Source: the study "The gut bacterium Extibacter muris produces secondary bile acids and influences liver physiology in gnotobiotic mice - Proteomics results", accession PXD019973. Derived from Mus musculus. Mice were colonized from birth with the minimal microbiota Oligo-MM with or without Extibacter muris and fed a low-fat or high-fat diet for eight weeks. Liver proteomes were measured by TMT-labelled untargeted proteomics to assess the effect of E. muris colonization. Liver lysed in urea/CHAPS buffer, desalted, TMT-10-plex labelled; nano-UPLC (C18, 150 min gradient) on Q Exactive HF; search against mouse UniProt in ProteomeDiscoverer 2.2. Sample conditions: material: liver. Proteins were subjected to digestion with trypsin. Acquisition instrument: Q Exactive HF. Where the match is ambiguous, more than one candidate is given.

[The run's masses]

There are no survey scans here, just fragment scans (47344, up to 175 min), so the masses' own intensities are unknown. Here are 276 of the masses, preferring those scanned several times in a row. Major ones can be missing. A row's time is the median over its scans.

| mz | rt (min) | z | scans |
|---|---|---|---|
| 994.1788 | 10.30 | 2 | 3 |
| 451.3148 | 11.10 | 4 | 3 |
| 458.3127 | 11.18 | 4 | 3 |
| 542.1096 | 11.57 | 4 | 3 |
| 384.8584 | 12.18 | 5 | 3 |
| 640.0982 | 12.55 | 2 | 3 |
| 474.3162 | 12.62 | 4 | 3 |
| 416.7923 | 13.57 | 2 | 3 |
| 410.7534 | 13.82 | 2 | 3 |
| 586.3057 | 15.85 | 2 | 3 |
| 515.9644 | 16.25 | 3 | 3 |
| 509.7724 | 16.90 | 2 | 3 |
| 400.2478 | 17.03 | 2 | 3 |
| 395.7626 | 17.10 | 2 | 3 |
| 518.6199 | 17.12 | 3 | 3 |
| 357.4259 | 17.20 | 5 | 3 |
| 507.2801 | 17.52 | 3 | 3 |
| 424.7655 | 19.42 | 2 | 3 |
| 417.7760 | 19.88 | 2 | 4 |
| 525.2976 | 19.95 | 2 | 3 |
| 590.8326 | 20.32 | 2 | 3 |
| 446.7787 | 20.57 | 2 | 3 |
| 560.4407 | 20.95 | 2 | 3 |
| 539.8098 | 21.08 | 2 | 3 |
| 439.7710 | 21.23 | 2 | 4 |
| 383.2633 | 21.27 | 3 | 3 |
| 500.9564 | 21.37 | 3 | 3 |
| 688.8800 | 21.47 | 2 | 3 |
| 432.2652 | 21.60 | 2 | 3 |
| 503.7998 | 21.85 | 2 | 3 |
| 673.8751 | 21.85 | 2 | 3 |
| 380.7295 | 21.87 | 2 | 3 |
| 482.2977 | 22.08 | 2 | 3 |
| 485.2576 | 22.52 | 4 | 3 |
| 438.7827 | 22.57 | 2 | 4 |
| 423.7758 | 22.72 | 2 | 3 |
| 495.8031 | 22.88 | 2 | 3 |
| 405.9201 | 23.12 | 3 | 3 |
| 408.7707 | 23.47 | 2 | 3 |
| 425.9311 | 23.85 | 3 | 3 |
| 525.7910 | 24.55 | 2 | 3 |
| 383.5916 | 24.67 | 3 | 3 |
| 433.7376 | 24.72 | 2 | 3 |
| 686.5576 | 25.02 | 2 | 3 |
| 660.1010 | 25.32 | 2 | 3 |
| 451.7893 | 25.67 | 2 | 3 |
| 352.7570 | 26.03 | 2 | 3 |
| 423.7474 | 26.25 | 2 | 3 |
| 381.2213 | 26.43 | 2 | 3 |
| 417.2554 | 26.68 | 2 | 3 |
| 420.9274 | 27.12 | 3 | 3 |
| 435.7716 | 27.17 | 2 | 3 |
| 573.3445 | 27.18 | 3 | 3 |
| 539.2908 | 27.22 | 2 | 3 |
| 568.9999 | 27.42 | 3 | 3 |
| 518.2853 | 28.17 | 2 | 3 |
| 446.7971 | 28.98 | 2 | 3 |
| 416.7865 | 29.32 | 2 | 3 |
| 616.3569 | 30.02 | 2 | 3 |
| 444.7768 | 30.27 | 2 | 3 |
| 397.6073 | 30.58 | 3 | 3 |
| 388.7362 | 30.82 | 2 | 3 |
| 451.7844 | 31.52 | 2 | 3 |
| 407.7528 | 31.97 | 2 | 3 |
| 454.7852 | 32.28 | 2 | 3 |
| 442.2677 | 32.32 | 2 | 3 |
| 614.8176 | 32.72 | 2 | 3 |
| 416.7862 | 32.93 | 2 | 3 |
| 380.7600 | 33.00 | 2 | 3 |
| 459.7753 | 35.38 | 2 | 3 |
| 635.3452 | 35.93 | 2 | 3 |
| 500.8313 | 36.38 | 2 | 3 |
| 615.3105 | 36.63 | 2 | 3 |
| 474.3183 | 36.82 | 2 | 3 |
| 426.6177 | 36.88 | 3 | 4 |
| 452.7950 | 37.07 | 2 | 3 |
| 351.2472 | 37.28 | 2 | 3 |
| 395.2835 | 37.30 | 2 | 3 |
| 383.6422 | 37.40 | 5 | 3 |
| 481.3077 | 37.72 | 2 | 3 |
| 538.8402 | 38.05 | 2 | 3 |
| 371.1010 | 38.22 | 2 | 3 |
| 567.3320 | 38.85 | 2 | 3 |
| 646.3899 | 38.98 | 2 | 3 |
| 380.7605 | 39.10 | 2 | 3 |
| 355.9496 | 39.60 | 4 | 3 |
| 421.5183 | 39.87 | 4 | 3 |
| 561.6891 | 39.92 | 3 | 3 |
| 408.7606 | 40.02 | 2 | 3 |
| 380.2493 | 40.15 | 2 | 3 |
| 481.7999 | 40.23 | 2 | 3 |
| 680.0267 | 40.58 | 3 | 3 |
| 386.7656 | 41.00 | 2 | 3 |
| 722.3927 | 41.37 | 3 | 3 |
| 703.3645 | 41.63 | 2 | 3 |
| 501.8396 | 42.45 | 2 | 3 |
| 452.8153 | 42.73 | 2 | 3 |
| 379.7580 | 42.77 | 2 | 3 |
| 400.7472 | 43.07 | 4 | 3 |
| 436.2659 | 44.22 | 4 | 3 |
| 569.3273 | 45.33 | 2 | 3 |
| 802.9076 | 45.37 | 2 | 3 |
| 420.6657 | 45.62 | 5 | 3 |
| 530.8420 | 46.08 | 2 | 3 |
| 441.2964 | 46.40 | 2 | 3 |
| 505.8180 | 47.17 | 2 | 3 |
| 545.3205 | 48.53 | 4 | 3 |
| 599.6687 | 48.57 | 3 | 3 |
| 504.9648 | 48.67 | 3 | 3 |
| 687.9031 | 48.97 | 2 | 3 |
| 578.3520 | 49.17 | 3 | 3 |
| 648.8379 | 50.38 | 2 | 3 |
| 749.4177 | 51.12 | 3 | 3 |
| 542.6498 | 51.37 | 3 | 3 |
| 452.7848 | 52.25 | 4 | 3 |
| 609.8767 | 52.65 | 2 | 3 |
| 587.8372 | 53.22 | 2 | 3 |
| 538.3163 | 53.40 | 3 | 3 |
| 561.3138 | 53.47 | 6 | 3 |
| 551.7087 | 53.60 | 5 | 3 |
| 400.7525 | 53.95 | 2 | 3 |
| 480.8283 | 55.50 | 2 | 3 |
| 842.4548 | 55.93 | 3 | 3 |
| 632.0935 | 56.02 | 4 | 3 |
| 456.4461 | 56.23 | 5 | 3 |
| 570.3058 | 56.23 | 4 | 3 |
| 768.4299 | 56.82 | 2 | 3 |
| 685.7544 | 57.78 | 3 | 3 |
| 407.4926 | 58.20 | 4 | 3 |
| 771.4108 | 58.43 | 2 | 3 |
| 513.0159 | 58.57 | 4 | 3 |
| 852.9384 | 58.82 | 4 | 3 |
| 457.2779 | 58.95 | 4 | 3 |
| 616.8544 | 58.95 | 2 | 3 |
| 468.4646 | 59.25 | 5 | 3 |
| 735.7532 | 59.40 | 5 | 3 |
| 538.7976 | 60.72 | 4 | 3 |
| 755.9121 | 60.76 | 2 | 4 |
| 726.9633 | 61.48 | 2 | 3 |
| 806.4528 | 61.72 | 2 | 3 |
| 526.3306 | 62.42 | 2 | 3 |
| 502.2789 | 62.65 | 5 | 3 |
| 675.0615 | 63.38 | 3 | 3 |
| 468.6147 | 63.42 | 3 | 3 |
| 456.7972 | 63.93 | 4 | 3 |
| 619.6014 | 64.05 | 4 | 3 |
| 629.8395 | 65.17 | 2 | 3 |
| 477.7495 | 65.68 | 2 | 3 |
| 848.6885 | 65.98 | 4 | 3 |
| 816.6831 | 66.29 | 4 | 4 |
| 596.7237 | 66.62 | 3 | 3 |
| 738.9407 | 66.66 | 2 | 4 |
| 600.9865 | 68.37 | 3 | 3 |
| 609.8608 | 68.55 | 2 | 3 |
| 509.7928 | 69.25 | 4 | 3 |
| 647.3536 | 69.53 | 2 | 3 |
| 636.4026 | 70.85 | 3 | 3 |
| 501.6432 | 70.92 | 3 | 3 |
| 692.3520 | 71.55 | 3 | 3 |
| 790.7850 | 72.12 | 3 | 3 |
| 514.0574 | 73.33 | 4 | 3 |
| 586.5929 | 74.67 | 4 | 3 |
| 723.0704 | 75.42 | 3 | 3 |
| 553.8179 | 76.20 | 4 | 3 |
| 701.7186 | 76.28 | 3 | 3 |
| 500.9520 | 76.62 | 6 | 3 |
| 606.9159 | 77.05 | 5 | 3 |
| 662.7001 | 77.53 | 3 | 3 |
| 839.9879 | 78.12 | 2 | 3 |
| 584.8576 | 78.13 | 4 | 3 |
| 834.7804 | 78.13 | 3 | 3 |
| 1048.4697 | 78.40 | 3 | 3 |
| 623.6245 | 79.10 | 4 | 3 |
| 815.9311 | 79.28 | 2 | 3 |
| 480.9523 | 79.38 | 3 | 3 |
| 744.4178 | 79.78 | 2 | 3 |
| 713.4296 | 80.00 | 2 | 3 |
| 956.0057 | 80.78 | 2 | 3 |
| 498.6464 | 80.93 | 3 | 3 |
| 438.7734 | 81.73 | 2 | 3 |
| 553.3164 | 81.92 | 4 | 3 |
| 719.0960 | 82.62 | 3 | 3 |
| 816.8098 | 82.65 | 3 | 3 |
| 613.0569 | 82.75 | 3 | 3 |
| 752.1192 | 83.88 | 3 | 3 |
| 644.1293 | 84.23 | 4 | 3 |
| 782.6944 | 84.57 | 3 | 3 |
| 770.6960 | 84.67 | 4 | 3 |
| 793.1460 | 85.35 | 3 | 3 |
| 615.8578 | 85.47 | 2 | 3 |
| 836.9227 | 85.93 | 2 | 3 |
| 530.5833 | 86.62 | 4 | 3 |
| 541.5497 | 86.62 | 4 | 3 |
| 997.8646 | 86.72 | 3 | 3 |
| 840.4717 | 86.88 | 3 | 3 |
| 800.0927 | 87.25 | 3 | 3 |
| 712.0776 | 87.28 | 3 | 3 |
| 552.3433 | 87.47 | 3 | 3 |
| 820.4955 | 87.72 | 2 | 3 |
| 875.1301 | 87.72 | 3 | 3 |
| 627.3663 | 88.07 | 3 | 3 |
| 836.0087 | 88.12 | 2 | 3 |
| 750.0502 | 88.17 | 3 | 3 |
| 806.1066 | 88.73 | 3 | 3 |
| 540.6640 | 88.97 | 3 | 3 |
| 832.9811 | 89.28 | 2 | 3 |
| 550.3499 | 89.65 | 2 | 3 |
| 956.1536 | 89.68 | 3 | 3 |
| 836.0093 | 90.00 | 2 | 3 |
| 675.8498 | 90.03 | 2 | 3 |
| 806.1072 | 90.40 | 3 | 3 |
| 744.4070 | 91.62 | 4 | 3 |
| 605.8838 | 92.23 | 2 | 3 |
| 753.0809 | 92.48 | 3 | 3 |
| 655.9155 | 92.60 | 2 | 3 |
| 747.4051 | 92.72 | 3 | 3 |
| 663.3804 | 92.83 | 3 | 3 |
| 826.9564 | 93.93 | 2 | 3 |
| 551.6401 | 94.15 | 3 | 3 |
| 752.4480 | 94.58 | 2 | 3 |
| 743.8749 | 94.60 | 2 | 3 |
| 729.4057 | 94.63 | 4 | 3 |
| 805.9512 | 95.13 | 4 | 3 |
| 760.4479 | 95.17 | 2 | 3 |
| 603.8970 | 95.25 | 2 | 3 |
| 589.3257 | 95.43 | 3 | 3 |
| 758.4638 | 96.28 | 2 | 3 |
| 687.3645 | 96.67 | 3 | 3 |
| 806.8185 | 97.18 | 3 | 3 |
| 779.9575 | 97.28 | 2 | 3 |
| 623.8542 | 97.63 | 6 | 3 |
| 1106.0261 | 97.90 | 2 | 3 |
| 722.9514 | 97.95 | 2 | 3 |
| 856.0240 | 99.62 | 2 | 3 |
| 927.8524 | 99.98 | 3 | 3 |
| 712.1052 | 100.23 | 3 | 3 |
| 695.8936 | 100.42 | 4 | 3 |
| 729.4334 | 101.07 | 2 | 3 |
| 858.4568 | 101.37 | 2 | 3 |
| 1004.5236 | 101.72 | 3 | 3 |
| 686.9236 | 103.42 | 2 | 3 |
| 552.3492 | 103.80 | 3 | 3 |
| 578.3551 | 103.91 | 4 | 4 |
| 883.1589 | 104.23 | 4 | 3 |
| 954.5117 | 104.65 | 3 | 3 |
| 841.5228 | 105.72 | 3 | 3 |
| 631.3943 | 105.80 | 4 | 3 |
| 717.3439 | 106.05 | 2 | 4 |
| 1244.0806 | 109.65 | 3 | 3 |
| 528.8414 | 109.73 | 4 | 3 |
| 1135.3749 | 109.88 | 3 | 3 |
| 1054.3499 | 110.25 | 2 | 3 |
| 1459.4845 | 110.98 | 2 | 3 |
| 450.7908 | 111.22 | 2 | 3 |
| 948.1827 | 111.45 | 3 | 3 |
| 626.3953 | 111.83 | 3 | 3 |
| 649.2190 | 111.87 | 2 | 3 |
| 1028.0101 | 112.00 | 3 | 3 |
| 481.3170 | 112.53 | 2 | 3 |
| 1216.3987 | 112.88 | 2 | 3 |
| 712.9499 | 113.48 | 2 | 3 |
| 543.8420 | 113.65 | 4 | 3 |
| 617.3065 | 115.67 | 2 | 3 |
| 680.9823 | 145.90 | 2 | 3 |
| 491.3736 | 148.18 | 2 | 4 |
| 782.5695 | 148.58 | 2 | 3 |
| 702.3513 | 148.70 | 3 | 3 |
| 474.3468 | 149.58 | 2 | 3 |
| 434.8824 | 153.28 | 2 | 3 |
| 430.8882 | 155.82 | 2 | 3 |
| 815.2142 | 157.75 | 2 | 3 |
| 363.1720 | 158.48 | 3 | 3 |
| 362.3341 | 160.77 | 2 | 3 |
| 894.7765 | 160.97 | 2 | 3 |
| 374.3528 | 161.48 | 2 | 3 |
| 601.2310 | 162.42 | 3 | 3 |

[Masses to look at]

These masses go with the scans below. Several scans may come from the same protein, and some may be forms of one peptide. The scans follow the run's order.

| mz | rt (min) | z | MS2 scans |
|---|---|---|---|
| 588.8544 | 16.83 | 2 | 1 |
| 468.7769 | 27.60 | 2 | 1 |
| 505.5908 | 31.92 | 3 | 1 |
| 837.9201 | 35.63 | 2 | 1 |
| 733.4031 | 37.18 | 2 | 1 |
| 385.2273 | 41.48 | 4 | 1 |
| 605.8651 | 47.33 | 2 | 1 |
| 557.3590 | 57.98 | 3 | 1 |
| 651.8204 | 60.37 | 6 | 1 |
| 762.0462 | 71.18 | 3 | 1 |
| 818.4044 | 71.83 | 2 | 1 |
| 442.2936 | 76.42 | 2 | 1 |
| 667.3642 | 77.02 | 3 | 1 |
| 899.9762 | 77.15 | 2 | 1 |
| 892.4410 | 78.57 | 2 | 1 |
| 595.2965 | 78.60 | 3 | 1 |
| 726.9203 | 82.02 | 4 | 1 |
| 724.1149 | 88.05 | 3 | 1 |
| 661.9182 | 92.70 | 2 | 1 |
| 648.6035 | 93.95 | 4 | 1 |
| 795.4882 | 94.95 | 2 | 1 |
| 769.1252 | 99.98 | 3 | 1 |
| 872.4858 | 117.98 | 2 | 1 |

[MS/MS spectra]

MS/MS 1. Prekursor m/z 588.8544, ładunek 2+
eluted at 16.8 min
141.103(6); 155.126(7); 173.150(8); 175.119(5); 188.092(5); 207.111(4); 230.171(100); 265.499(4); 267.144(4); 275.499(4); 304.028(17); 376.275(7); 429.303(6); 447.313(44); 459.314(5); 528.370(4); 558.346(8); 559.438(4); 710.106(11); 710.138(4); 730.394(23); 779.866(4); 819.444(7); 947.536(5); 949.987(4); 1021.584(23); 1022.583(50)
Fragment annotation:
ion	m/z
y1	376.275
y2	447.313
y6	819.444
b2	429.303
b3	558.346
b5	730.394
cleaved tag	230.171
Candidate sequences:
1. K[TMT6plex]AEGDAK[TMT6plex] (moderate)
2. [TMT6plex]-KAEGDAK[TMT6plex] (very weak)

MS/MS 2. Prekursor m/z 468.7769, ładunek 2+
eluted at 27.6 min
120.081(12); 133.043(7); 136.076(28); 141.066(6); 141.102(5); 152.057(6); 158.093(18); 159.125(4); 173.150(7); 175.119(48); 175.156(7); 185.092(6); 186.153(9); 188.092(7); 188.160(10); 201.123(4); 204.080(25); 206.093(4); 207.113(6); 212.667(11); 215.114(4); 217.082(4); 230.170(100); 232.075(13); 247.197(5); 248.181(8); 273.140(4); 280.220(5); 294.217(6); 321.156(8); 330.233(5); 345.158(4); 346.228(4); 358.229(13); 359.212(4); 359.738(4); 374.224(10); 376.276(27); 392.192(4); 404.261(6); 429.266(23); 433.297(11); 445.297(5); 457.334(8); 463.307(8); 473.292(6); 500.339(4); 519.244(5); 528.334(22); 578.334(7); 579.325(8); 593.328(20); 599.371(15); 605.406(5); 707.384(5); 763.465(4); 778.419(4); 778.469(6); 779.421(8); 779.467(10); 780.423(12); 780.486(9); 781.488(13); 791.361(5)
Fragment annotation:
ion	m/z
y1	175.119
b4	528.334
b5	599.371
y1-NH3	158.093
y2-NH3	321.156
y3-NH3	392.192
a4	500.339
imm(Y)	136.076
cleaved tag	230.170
Candidate sequences:
1. [TMT6plex]-GGLAAYR (strong)

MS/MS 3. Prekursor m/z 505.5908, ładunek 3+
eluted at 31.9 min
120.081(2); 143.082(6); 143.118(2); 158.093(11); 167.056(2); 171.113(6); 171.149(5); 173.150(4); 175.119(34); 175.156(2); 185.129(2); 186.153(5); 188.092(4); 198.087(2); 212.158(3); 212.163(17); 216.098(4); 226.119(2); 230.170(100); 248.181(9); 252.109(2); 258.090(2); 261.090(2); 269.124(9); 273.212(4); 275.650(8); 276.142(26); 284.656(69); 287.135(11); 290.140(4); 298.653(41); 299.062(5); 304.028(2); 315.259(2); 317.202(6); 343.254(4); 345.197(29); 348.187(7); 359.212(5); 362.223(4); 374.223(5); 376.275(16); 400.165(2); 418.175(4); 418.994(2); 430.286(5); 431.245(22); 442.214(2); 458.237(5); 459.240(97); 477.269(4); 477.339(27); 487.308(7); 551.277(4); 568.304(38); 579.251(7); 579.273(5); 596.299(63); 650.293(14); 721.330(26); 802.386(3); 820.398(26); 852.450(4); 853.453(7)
Fragment annotation:
ion	m/z
y1	175.119
y5	579.251
y6	650.293
y7	721.330
y8	820.398
b1	345.197
b2	459.240
b3	596.299
b3^2	298.653
b4^2	348.187
y1-NH3	158.093
y2-NH3	287.135
y3-NH3	418.175
y8-H2O	802.386
b2-NH3	442.214
b3-NH3	579.273
b3-NH3^2	290.140
a1	317.202
a2	431.245
a3	568.304
int AA	143.082
int VA-CO	143.118
int VA	171.113
int AGS-H2O	198.087
int AGS	216.098
int NH	252.109
int ME	261.090
cleaved tag	230.170
Candidate sequences:
1. [TMT6plex]-DNHVVAAGSMER (very strong)

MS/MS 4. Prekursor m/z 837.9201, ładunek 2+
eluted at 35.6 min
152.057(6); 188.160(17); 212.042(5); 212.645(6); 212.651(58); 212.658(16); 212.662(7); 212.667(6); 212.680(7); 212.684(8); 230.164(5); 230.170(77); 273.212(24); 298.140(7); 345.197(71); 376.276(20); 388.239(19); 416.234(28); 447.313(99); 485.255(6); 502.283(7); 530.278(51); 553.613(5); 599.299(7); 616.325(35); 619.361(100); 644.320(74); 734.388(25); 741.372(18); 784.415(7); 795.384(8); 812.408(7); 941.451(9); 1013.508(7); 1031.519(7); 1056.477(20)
Fragment annotation:
ion	m/z
y1	376.276
y2	447.313
y4	619.361
y5	734.388
y8	1031.519
b1	345.197
b2	416.234
b3	530.278
b4	644.320
b5	741.372
b6	812.408
b7	941.451
b8	1056.477
y8-H2O	1013.508
b6-NH3	795.384
a2	388.239
a3	502.283
a4	616.325
a6	784.415
int PAE	298.140
cleaved tag	230.170
Candidate sequences:
1. [TMT6plex]-DANNPAEN[Deamidated]GDAK[TMT6plex] (very strong)

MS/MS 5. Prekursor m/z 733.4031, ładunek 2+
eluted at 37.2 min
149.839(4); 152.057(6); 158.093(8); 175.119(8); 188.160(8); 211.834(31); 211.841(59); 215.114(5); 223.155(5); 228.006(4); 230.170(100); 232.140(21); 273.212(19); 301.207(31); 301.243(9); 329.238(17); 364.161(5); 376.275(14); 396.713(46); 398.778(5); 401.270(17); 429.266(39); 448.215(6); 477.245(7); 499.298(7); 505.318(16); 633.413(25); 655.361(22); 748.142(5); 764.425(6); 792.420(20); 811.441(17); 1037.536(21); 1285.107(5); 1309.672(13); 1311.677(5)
Fragment annotation:
ion	m/z
y1	175.119
y2	232.140
y4	448.215
y7	811.441
y9	1037.536
b1	301.207
b2	429.266
b4	655.361
b5	792.420
b5^2	396.713
y1-NH3	158.093
y2-NH3	215.114
a1	273.212
a2	401.270
a5	764.425
int PEH	364.161
int PEHI	477.245
cleaved tag	230.170
Candidate sequences:
1. [TMT6plex]-AQPEHIISEGR (very strong)

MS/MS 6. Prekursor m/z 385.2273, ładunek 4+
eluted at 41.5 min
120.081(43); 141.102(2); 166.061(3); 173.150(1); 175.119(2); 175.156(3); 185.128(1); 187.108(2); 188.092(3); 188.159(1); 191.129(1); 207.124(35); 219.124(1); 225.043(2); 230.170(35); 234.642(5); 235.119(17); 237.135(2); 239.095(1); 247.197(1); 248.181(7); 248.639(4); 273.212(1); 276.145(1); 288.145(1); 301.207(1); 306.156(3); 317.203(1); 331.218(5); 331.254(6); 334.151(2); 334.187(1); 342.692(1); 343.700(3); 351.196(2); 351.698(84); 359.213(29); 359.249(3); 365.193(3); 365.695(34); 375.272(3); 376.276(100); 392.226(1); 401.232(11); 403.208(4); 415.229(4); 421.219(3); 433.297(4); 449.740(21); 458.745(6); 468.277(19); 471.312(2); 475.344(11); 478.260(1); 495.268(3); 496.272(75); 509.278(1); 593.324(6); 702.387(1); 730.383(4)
Fragment annotation:
ion	m/z
y1	376.276
y2	475.344
b1	359.213
b2	496.272
b2^2	248.639
b3	593.324
b4	730.383
b4^2	365.695
b5^2	415.229
b6^2	458.745
y1-NH3	359.249
b2-H2O	478.260
b6-H2O^2	449.740
a1	331.218
a2	468.277
a4	702.387
int VS	187.108
int HP-CO	207.124
int HP	235.119
int HV	237.135
int PHV	334.187
int PHVS	421.219
imm(F)	120.081
cleaved tag	230.170
Candidate sequences:
1. [TMT6plex]-EHPHVSFVK[TMT6plex] (very strong)

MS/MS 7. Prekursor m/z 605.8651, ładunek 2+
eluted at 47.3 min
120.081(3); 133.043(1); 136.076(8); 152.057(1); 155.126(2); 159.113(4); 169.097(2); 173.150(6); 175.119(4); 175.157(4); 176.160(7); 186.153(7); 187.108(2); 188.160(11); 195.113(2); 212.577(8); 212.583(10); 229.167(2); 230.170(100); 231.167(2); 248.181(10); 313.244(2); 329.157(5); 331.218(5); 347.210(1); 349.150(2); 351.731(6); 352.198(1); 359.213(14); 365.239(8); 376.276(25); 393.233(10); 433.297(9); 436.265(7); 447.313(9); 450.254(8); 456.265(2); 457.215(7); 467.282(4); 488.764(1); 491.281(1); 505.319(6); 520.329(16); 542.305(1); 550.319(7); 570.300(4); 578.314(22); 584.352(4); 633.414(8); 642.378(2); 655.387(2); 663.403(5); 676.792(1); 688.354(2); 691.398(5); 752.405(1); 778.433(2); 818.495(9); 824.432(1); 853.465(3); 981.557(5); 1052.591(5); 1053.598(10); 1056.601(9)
Fragment annotation:
ion	m/z
y1	376.276
y2	433.297
y3	520.329
y4	633.414
y6	818.495
b1	393.233
b2	450.254
b3	578.314
b4	691.398
b5	778.433
a1	365.239
a3	550.319
a4	663.403
imm(Y)	136.076
cleaved tag	230.170
Candidate sequences:
1. [TMT6plex]-YGQLSGK[TMT6plex] (very strong)

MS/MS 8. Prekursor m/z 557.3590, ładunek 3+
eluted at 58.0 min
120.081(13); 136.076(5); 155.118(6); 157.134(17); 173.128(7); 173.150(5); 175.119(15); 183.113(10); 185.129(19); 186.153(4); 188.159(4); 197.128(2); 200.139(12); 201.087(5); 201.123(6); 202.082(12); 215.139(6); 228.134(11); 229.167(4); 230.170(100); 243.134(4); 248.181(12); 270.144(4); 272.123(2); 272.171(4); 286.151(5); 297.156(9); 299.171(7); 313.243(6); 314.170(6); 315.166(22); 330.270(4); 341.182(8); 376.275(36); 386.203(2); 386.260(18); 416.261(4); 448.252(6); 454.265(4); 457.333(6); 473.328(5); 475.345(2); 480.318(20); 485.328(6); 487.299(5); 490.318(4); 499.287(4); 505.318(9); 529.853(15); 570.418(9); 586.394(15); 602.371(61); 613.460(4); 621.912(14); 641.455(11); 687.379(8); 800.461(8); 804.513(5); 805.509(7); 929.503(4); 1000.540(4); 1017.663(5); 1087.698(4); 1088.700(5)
Fragment annotation:
ion	m/z
y1	376.275
y2	505.318
y3	602.371
y4^2	480.318
y5^2	529.853
y6^2	586.394
y7^2	621.912
b2	201.123
b3	315.166
b5	499.287
b2-H2O	183.113
b3-H2O	297.156
a2	173.128
int NLA	299.171
int SNLA	386.203
int LVK[TMT6plex]	570.418
int ALVK[TMT6plex]	641.455
cleaved tag	230.170
Candidate sequences:
1. LSNLALVK[TMT6plex]PEK[TMT6plex] (very strong)

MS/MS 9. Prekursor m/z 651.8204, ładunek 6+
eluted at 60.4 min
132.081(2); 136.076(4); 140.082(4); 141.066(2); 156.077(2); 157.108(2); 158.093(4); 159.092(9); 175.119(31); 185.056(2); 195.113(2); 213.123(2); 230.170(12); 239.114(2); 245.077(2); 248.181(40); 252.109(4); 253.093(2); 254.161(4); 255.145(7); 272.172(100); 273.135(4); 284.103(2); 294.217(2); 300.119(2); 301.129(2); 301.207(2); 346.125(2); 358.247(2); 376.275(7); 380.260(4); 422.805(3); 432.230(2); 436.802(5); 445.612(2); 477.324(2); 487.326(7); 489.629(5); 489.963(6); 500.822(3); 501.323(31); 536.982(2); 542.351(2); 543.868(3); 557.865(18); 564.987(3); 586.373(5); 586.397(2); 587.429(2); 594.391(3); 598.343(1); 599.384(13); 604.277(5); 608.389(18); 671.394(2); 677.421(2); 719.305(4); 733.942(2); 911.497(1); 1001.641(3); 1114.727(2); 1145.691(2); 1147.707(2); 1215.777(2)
Fragment annotation:
ion	m/z
y1	175.119
b4	671.394
y1-H2O	157.108
y1-NH3	158.093
imm(Y)	136.076
cleaved tag	230.170
Candidate sequences:
1. [TMT6plex]-LAEQAERYDDMATC[Carbamidomethyl]MK[TMT6plex]AVTEQGAELSNEER with an M+2 precursor (weak)

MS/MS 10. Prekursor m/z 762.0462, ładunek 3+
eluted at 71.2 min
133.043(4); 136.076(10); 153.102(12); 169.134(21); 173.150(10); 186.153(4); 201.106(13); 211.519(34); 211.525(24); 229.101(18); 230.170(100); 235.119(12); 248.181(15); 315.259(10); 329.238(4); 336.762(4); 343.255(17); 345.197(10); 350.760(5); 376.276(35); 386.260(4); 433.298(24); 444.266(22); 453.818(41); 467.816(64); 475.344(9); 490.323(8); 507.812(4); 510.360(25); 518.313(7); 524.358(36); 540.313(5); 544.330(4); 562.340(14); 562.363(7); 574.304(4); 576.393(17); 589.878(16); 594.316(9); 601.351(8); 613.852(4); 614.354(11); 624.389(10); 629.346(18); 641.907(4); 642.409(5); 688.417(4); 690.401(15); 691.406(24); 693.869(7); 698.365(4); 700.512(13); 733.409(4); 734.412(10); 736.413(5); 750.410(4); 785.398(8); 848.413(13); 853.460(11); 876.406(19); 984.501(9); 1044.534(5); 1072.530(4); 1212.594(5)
Fragment annotation:
ion	m/z
y1	376.276
y2	433.298
y3	562.340
y4	690.401
y5	853.460
y6	984.501
y8	1212.594
b1	329.238
b2	444.266
b4	629.346
b6	876.406
b8	1072.530
y3-H2O	544.330
b5-H2O	698.365
a4	601.351
a6	848.413
a8	1044.534
imm(C(cam))	133.043
imm(Y)	136.076
cleaved tag	230.170
Candidate sequences:
1. [TMT6plex]-VDGQSC[Carbamidomethyl]PVPMMYQEGK[TMT6plex] (very strong)

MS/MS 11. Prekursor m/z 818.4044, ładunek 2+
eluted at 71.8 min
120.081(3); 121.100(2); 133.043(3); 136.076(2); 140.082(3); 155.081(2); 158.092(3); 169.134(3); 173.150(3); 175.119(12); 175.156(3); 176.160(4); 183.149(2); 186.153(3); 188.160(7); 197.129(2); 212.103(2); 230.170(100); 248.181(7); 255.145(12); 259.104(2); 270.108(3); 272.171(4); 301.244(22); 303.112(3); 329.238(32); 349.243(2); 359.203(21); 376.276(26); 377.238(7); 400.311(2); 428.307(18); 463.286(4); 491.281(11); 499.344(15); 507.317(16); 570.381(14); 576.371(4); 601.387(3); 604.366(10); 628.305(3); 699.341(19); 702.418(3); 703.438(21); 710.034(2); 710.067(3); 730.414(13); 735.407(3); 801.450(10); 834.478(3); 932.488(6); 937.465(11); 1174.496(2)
Fragment annotation:
ion	m/z
y1	175.119
y2	272.171
y3	359.203
y6	628.305
y7	699.341
b1	377.238
b2	491.281
b3	604.366
b4	735.407
b6	937.465
y1-NH3	158.092
y2-NH3	255.145
a1	349.243
a2	463.286
a3	576.371
int PGD	270.108
imm(F)	120.081
cleaved tag	230.170
Candidate sequences:
1. [TMT6plex]-FNLMSDAPGDSPR (very strong)

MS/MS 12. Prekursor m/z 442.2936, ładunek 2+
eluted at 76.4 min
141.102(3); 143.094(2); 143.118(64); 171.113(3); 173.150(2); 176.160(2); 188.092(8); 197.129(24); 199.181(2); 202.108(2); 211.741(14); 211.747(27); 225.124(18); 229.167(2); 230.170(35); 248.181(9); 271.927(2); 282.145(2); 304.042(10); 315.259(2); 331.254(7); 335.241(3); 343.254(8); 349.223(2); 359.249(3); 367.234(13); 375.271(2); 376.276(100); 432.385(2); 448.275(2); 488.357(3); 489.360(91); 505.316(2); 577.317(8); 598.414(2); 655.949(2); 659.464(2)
Fragment annotation: no assignments
Candidate sequences: unassigned

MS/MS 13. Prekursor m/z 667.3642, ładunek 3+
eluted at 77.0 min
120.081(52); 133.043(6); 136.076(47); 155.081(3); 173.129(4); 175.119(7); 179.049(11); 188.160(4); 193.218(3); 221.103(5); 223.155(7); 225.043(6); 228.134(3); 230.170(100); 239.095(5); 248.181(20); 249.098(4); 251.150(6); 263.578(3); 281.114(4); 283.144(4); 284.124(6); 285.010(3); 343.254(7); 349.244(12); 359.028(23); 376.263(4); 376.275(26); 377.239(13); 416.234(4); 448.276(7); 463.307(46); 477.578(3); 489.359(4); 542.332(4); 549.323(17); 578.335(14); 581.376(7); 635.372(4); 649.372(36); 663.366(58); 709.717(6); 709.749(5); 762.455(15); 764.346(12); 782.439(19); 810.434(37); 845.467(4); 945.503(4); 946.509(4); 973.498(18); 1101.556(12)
Fragment annotation:
ion	m/z
y1	376.275
y2	463.307
y3	578.335
y4	649.372
y5	762.455
b1	377.239
b2	448.276
b3	549.323
b4	663.366
b5	810.434
b6	973.498
b7	1101.556
y2-H2O^2	223.155
a1	349.244
a4	635.372
a5	782.439
a6	945.503
int HL	251.150
imm(F)	120.081
imm(Y)	136.076
cleaved tag	230.170
a6 iso1	946.509
Candidate sequences:
1. [TMT6plex]-FATNFYQHLADSK[TMT6plex] (strong)

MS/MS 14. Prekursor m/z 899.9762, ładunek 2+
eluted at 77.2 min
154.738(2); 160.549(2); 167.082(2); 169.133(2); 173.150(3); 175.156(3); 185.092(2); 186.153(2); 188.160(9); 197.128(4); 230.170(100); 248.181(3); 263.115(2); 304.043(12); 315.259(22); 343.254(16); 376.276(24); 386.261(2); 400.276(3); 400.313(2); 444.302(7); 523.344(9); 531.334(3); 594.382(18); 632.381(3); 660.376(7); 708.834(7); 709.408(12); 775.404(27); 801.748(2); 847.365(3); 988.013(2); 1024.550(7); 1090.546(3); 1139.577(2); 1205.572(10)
Fragment annotation:
ion	m/z
y1	376.276
y2	523.344
y3	594.382
y4	709.408
y7	1024.550
y8	1139.577
b1	343.254
b2	444.302
b3	531.334
b4	660.376
b5	775.404
b8	1090.546
b9	1205.572
a1	315.259
a4	632.381
cleaved tag	230.170
Candidate sequences:
1. [TMT6plex]-LTSEDLSDDAFK[TMT6plex] (very strong)

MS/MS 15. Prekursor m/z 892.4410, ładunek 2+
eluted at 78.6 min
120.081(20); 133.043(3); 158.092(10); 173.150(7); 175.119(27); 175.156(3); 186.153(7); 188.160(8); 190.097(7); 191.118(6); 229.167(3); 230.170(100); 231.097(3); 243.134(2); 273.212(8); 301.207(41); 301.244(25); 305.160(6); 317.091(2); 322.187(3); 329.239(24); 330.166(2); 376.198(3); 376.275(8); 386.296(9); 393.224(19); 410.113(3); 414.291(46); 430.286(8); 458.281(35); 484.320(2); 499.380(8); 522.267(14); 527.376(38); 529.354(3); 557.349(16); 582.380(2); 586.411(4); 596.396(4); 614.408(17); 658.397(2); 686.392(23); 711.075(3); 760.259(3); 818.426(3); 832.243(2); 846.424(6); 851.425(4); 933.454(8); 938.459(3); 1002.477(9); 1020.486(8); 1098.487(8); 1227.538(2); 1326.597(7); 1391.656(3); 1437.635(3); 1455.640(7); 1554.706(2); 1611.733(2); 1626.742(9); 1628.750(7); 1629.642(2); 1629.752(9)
Fragment annotation:
ion	m/z
y1	175.119
y2	322.187
y3	393.224
y4	522.267
y7	851.425
y8	938.459
y9	1098.487
y10	1227.538
y11	1326.597
y12	1455.640
b1	329.239
b2	458.281
b3	557.349
b4	686.392
b5	846.424
b6	933.454
b7	1020.486
b10	1391.656
y1-NH3	158.092
y2-NH3	305.160
y3-NH3	376.198
y12-H2O	1437.635
b7-H2O	1002.477
a1	301.244
a2	430.286
a3	529.354
a4	658.397
a5	818.426
int LE	243.134
int SLE	330.166
imm(F)	120.081
imm(C(cam))	133.043
cleaved tag	230.170
Candidate sequences:
1. [TMT6plex]-VEVEC[Carbamidomethyl]SSLEEAFR (very strong)

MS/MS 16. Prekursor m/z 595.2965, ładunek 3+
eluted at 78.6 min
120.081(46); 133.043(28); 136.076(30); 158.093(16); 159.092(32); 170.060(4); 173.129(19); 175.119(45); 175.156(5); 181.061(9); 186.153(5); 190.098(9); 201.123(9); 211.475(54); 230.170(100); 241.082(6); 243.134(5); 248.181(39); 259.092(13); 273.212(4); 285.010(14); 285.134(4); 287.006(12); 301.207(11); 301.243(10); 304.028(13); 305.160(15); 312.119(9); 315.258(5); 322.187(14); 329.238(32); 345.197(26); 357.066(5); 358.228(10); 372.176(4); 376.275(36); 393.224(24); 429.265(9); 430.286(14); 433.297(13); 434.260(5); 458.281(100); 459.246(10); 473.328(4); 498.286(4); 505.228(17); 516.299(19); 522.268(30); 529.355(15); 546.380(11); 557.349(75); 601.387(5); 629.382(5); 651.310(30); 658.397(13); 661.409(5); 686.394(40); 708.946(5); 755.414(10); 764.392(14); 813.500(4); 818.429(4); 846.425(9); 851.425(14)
The same neutral mass as scan 15, at another charge and at about the same time. The peaks in common include that scan's b3, b4, b5, y1, y2, y3, y4 and y7.
Fragment annotation:
ion	m/z
y1	175.119
y2	322.187
y3	393.224
y4	522.268
y5	651.310
y6	764.392
y7	851.425
b1	329.238
b2	458.281
b3	557.349
b4	686.394
b5	846.425
y1-NH3	158.093
y2-NH3	305.160
a1	301.243
a2	430.286
a3	529.355
a4	658.397
a5	818.429
int SL-CO	173.129
int SL	201.123
int EE-H2O	241.082
int LE	243.134
int EE	259.092
int LEE	372.176
imm(F)	120.081
imm(C(cam))	133.043
cleaved tag	230.170
Candidate sequences:
1. [TMT6plex]-VEVEC[Carbamidomethyl]SSLEEAFR (very strong)

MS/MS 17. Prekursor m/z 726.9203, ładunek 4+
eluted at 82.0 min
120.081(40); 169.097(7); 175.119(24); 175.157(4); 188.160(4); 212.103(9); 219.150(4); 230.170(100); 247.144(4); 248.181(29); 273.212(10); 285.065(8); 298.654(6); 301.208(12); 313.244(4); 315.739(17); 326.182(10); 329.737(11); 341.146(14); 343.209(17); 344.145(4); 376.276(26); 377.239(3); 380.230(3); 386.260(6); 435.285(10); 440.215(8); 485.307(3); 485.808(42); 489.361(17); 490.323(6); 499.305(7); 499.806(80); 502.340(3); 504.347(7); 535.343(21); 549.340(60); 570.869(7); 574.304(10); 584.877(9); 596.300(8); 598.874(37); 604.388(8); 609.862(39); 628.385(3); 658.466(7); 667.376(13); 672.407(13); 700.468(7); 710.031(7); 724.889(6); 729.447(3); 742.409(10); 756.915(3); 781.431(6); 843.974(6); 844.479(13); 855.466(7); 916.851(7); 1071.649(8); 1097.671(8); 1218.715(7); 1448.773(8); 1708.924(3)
Fragment annotation:
ion	m/z
y1	175.119
y3	343.209
y4	700.468
y8	1071.649
y9	1218.715
y9^2	609.862
y10^2	667.376
y11	1448.773
y11^2	724.889
y12^2	781.431
y13	1708.924
b1	301.208
b2	658.466
b2^2	329.737
b4^2	435.285
b5^2	499.806
b6	1097.671
b6^2	549.340
b7^2	598.874
b8^2	672.407
b11^2	843.974
y3-NH3	326.182
y7-NH3^2	499.305
a1	273.212
int PA	169.097
int PN	212.103
int VF-CO	219.150
int VF	247.144
int PNE	341.146
int LDD	344.145
int PNEV	440.215
imm(F)	120.081
cleaved tag	230.170
Candidate sequences:
1. [TMT6plex]-AK[TMT6plex]PNEVVFLDDFGSNLK[TMT6plex]PAR (very strong)

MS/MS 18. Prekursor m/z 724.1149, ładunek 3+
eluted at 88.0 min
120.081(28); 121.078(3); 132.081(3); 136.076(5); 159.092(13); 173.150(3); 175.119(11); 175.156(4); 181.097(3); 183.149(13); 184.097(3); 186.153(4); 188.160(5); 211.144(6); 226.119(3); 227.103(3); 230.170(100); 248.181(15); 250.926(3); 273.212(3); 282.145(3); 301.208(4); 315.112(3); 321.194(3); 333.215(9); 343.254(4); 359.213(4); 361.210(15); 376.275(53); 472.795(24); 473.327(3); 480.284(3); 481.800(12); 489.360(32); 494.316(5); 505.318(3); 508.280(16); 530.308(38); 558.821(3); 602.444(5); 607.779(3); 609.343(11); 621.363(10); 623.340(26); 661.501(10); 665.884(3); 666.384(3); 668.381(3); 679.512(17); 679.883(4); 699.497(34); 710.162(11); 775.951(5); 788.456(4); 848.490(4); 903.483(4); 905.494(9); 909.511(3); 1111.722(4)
Fragment annotation:
ion	m/z
y1	376.275
y2	489.360
y3	602.444
y4	699.497
y8	1111.722
b1	359.213
b4^2	472.795
b5^2	530.308
b6^2	558.821
b7^2	623.340
b8^2	679.883
b10-H2O^2	775.951
cleaved tag	230.170
Candidate sequences:
1. [TMT6plex]-ELK[TMT6plex]DN[Deamidated]GELLPILK[TMT6plex] (very strong)

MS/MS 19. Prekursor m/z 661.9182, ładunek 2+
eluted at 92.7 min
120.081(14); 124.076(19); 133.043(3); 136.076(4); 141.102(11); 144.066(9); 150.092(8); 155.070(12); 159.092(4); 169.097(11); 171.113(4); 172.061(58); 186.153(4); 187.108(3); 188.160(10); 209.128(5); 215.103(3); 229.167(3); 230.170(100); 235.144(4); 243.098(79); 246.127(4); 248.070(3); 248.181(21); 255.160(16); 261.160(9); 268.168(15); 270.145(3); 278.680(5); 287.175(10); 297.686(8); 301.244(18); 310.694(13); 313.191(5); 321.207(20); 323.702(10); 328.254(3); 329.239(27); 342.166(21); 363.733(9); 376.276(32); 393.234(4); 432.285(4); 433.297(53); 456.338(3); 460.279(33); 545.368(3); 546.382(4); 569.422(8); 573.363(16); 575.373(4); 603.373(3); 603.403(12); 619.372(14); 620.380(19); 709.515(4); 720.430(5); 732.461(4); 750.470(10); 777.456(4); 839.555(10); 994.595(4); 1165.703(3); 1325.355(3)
Fragment annotation:
ion	m/z
y1	376.276
y2	433.297
y3	546.382
y4	603.403
y5	750.470
y6^2	432.285
y7	994.595
b1	329.239
b2	460.279
b3	573.363
b4	720.430
b5	777.456
a1	301.244
a3	545.368
imm(F)	120.081
cleaved tag	230.170
Candidate sequences:
1. [TMT6plex]-VMLFGLGK[TMT6plex] (very strong)

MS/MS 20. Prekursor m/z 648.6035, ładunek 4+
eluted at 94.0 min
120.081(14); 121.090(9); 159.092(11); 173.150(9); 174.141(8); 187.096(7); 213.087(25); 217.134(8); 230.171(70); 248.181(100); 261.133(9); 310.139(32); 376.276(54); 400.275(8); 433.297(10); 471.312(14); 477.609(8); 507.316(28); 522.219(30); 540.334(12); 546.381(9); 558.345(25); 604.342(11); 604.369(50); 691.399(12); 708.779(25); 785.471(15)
Fragment annotation:
ion	m/z
y1	376.276
y2	507.316
y3	604.369
y4	691.399
b2	400.275
b3	471.312
b4	558.345
b6	785.471
b4-H2O	540.334
int PPD	310.139
int PPDPD	522.219
imm(F)	120.081
cleaved tag	230.171
Candidate sequences:
1. [TMT6plex]-AVASLNTPFM[Oxidation]PPDPDVSPMK[TMT6plex] with an M+3 precursor (weak)
2. [TMT6plex]-AVASLNTPFMPP[Oxidation]DPDVSPMK[TMT6plex] with an M+3 precursor (very weak)
3. [TMT6plex]-AVASLNTPFMPPDP[Oxidation]DVSPMK[TMT6plex] with an M+3 precursor (very weak)
4. [TMT6plex]-AVASLNTP[Oxidation]FMPPDPDVSPMK[TMT6plex] with an M+3 precursor (very weak)

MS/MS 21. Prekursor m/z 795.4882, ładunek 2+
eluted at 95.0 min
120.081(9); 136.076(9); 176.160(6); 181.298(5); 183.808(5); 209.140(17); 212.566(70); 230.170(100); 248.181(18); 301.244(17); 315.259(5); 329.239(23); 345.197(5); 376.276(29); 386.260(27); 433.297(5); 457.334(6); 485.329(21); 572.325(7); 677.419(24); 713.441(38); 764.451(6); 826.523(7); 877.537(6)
Fragment annotation:
ion	m/z
y1	376.276
y2	433.297
y4	677.419
y5	764.451
y6	877.537
b1	329.239
b2	386.260
b3	485.329
b5	713.441
b6	826.523
a1	301.244
a3	457.334
imm(F)	120.081
cleaved tag	230.170
Candidate sequences:
1. [TMT6plex]-VGVIDLSPFGK[TMT6plex] (very strong)

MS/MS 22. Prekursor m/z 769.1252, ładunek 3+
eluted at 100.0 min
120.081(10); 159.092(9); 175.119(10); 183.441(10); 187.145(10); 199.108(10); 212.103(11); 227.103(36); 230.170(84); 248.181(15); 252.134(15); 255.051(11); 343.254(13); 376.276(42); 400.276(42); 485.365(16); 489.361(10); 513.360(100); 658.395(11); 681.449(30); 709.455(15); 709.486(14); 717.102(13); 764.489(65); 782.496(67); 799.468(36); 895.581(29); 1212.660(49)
Fragment annotation:
ion	m/z
y1	175.119
y7	799.468
y11	1212.660
b1	343.254
b2	400.276
b3	513.360
b5	681.449
b6	782.496
b7	895.581
b6-H2O	764.489
a3	485.365
int TP	199.108
int PN	212.103
cleaved tag	230.170
Candidate sequences:
1. [TMT6plex]-LGIPATIVVPNTTPALTIER (strong)

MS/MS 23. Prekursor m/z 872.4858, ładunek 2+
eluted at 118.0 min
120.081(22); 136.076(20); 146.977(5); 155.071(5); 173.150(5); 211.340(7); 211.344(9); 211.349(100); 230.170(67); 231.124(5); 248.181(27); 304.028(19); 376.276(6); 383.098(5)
Fragment annotation: no assignments
Candidate sequences: no peptide assigned

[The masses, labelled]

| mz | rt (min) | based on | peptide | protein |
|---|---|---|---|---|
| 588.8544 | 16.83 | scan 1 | K[TMT6plex]AEGDAK[TMT6plex] (site uncertain) | Hmgn2 |
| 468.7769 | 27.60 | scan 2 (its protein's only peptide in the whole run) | [TMT6plex]-GGLAAYR | Npc1l1 (rests on one peptide) |
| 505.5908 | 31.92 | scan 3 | [TMT6plex]-DNHVVAAGSMER | Qprt |
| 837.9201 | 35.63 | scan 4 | [TMT6plex]-DANNPAEN[Deamidated]GDAK[TMT6plex] | Hmgn2 |
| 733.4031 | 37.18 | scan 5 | [TMT6plex]-AQPEHIISEGR | Mpst |
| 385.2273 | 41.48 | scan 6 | [TMT6plex]-EHPHVSFVK[TMT6plex] | Glrx3 |
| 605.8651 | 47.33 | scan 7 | [TMT6plex]-YGQLSGK[TMT6plex] | Pdcd5 |
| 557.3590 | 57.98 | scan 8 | LSNLALVK[TMT6plex]PEK[TMT6plex] | Pdcd5 |
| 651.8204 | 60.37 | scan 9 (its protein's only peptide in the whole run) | [TMT6plex]-LAEQAERYDDMATC[Carbamidomethyl]MK[TMT6plex]AVTEQGAELSNEER with an M+2 precursor (uncertain) | Ywhaq, if the peptide is right (rests on one peptide) |
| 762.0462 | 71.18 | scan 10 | [TMT6plex]-VDGQSC[Carbamidomethyl]PVPMMYQEGK[TMT6plex] | Serpinc1 |
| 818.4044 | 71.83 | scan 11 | [TMT6plex]-FNLMSDAPGDSPR | Pcdh1 |
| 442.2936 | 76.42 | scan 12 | no label | - |
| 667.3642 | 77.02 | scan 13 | [TMT6plex]-FATNFYQHLADSK[TMT6plex] | Serpinc1 |
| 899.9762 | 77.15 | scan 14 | [TMT6plex]-LTSEDLSDDAFK[TMT6plex] | Dmgdh |
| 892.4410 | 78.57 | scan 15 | [TMT6plex]-VEVEC[Carbamidomethyl]SSLEEAFR | Qprt |
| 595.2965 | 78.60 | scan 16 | [TMT6plex]-VEVEC[Carbamidomethyl]SSLEEAFR | Qprt |
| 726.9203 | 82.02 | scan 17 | [TMT6plex]-AK[TMT6plex]PNEVVFLDDFGSNLK[TMT6plex]PAR | Ephx2 |
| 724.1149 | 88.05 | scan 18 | [TMT6plex]-ELK[TMT6plex]DN[Deamidated]GELLPILK[TMT6plex] | Glrx3 |
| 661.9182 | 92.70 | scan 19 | [TMT6plex]-VMLFGLGK[TMT6plex] | Cyp1a2 |
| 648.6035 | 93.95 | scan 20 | [TMT6plex]-AVASLNTPFM[Oxidation]PPDPDVSPMK[TMT6plex] with an M+3 precursor (only a guess) | Ephx2, if the peptide is right |
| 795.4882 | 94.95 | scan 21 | [TMT6plex]-VGVIDLSPFGK[TMT6plex] | Dmgdh |
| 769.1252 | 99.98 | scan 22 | [TMT6plex]-LGIPATIVVPNTTPALTIER | Sds |
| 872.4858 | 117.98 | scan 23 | no label | - |

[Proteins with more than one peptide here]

- Scans 1 and 4: 2 peptides of Non-histone chromosomal protein HMG-17 (Hmgn2, P09602). These scans cover residues 5-11 and 65-76 of its 90 residues.
- Scans 3, 15 and 16: 2 peptides of Nicotinate-nucleotide pyrophosphorylase [carboxylating] (Qprt, Q91X91). These scans cover residues 172-183 and 198-210 of its 299 residues.
- Scans 6 and 18: 2 peptides of Glutaredoxin-3 (Glrx3, Q9CQM9). These scans cover residues 61-69 and 322-334 of its 337 residues.
- Scans 7 and 8: 2 peptides of Programmed cell death protein 5 (Pdcd5, P56812). These scans cover residues 56-66 and 80-86 of its 126 residues.
- Scans 10 and 13: 2 peptides of Antithrombin-III (Serpinc1, P32261). These scans cover residues 91-103 and 275-290 of its 465 residues.
- Scans 14 and 21: 2 peptides of Dimethylglycine dehydrogenase, mitochondrial (Dmgdh, Q9DBT9). These scans cover residues 522-532 and 637-648 of its 869 residues.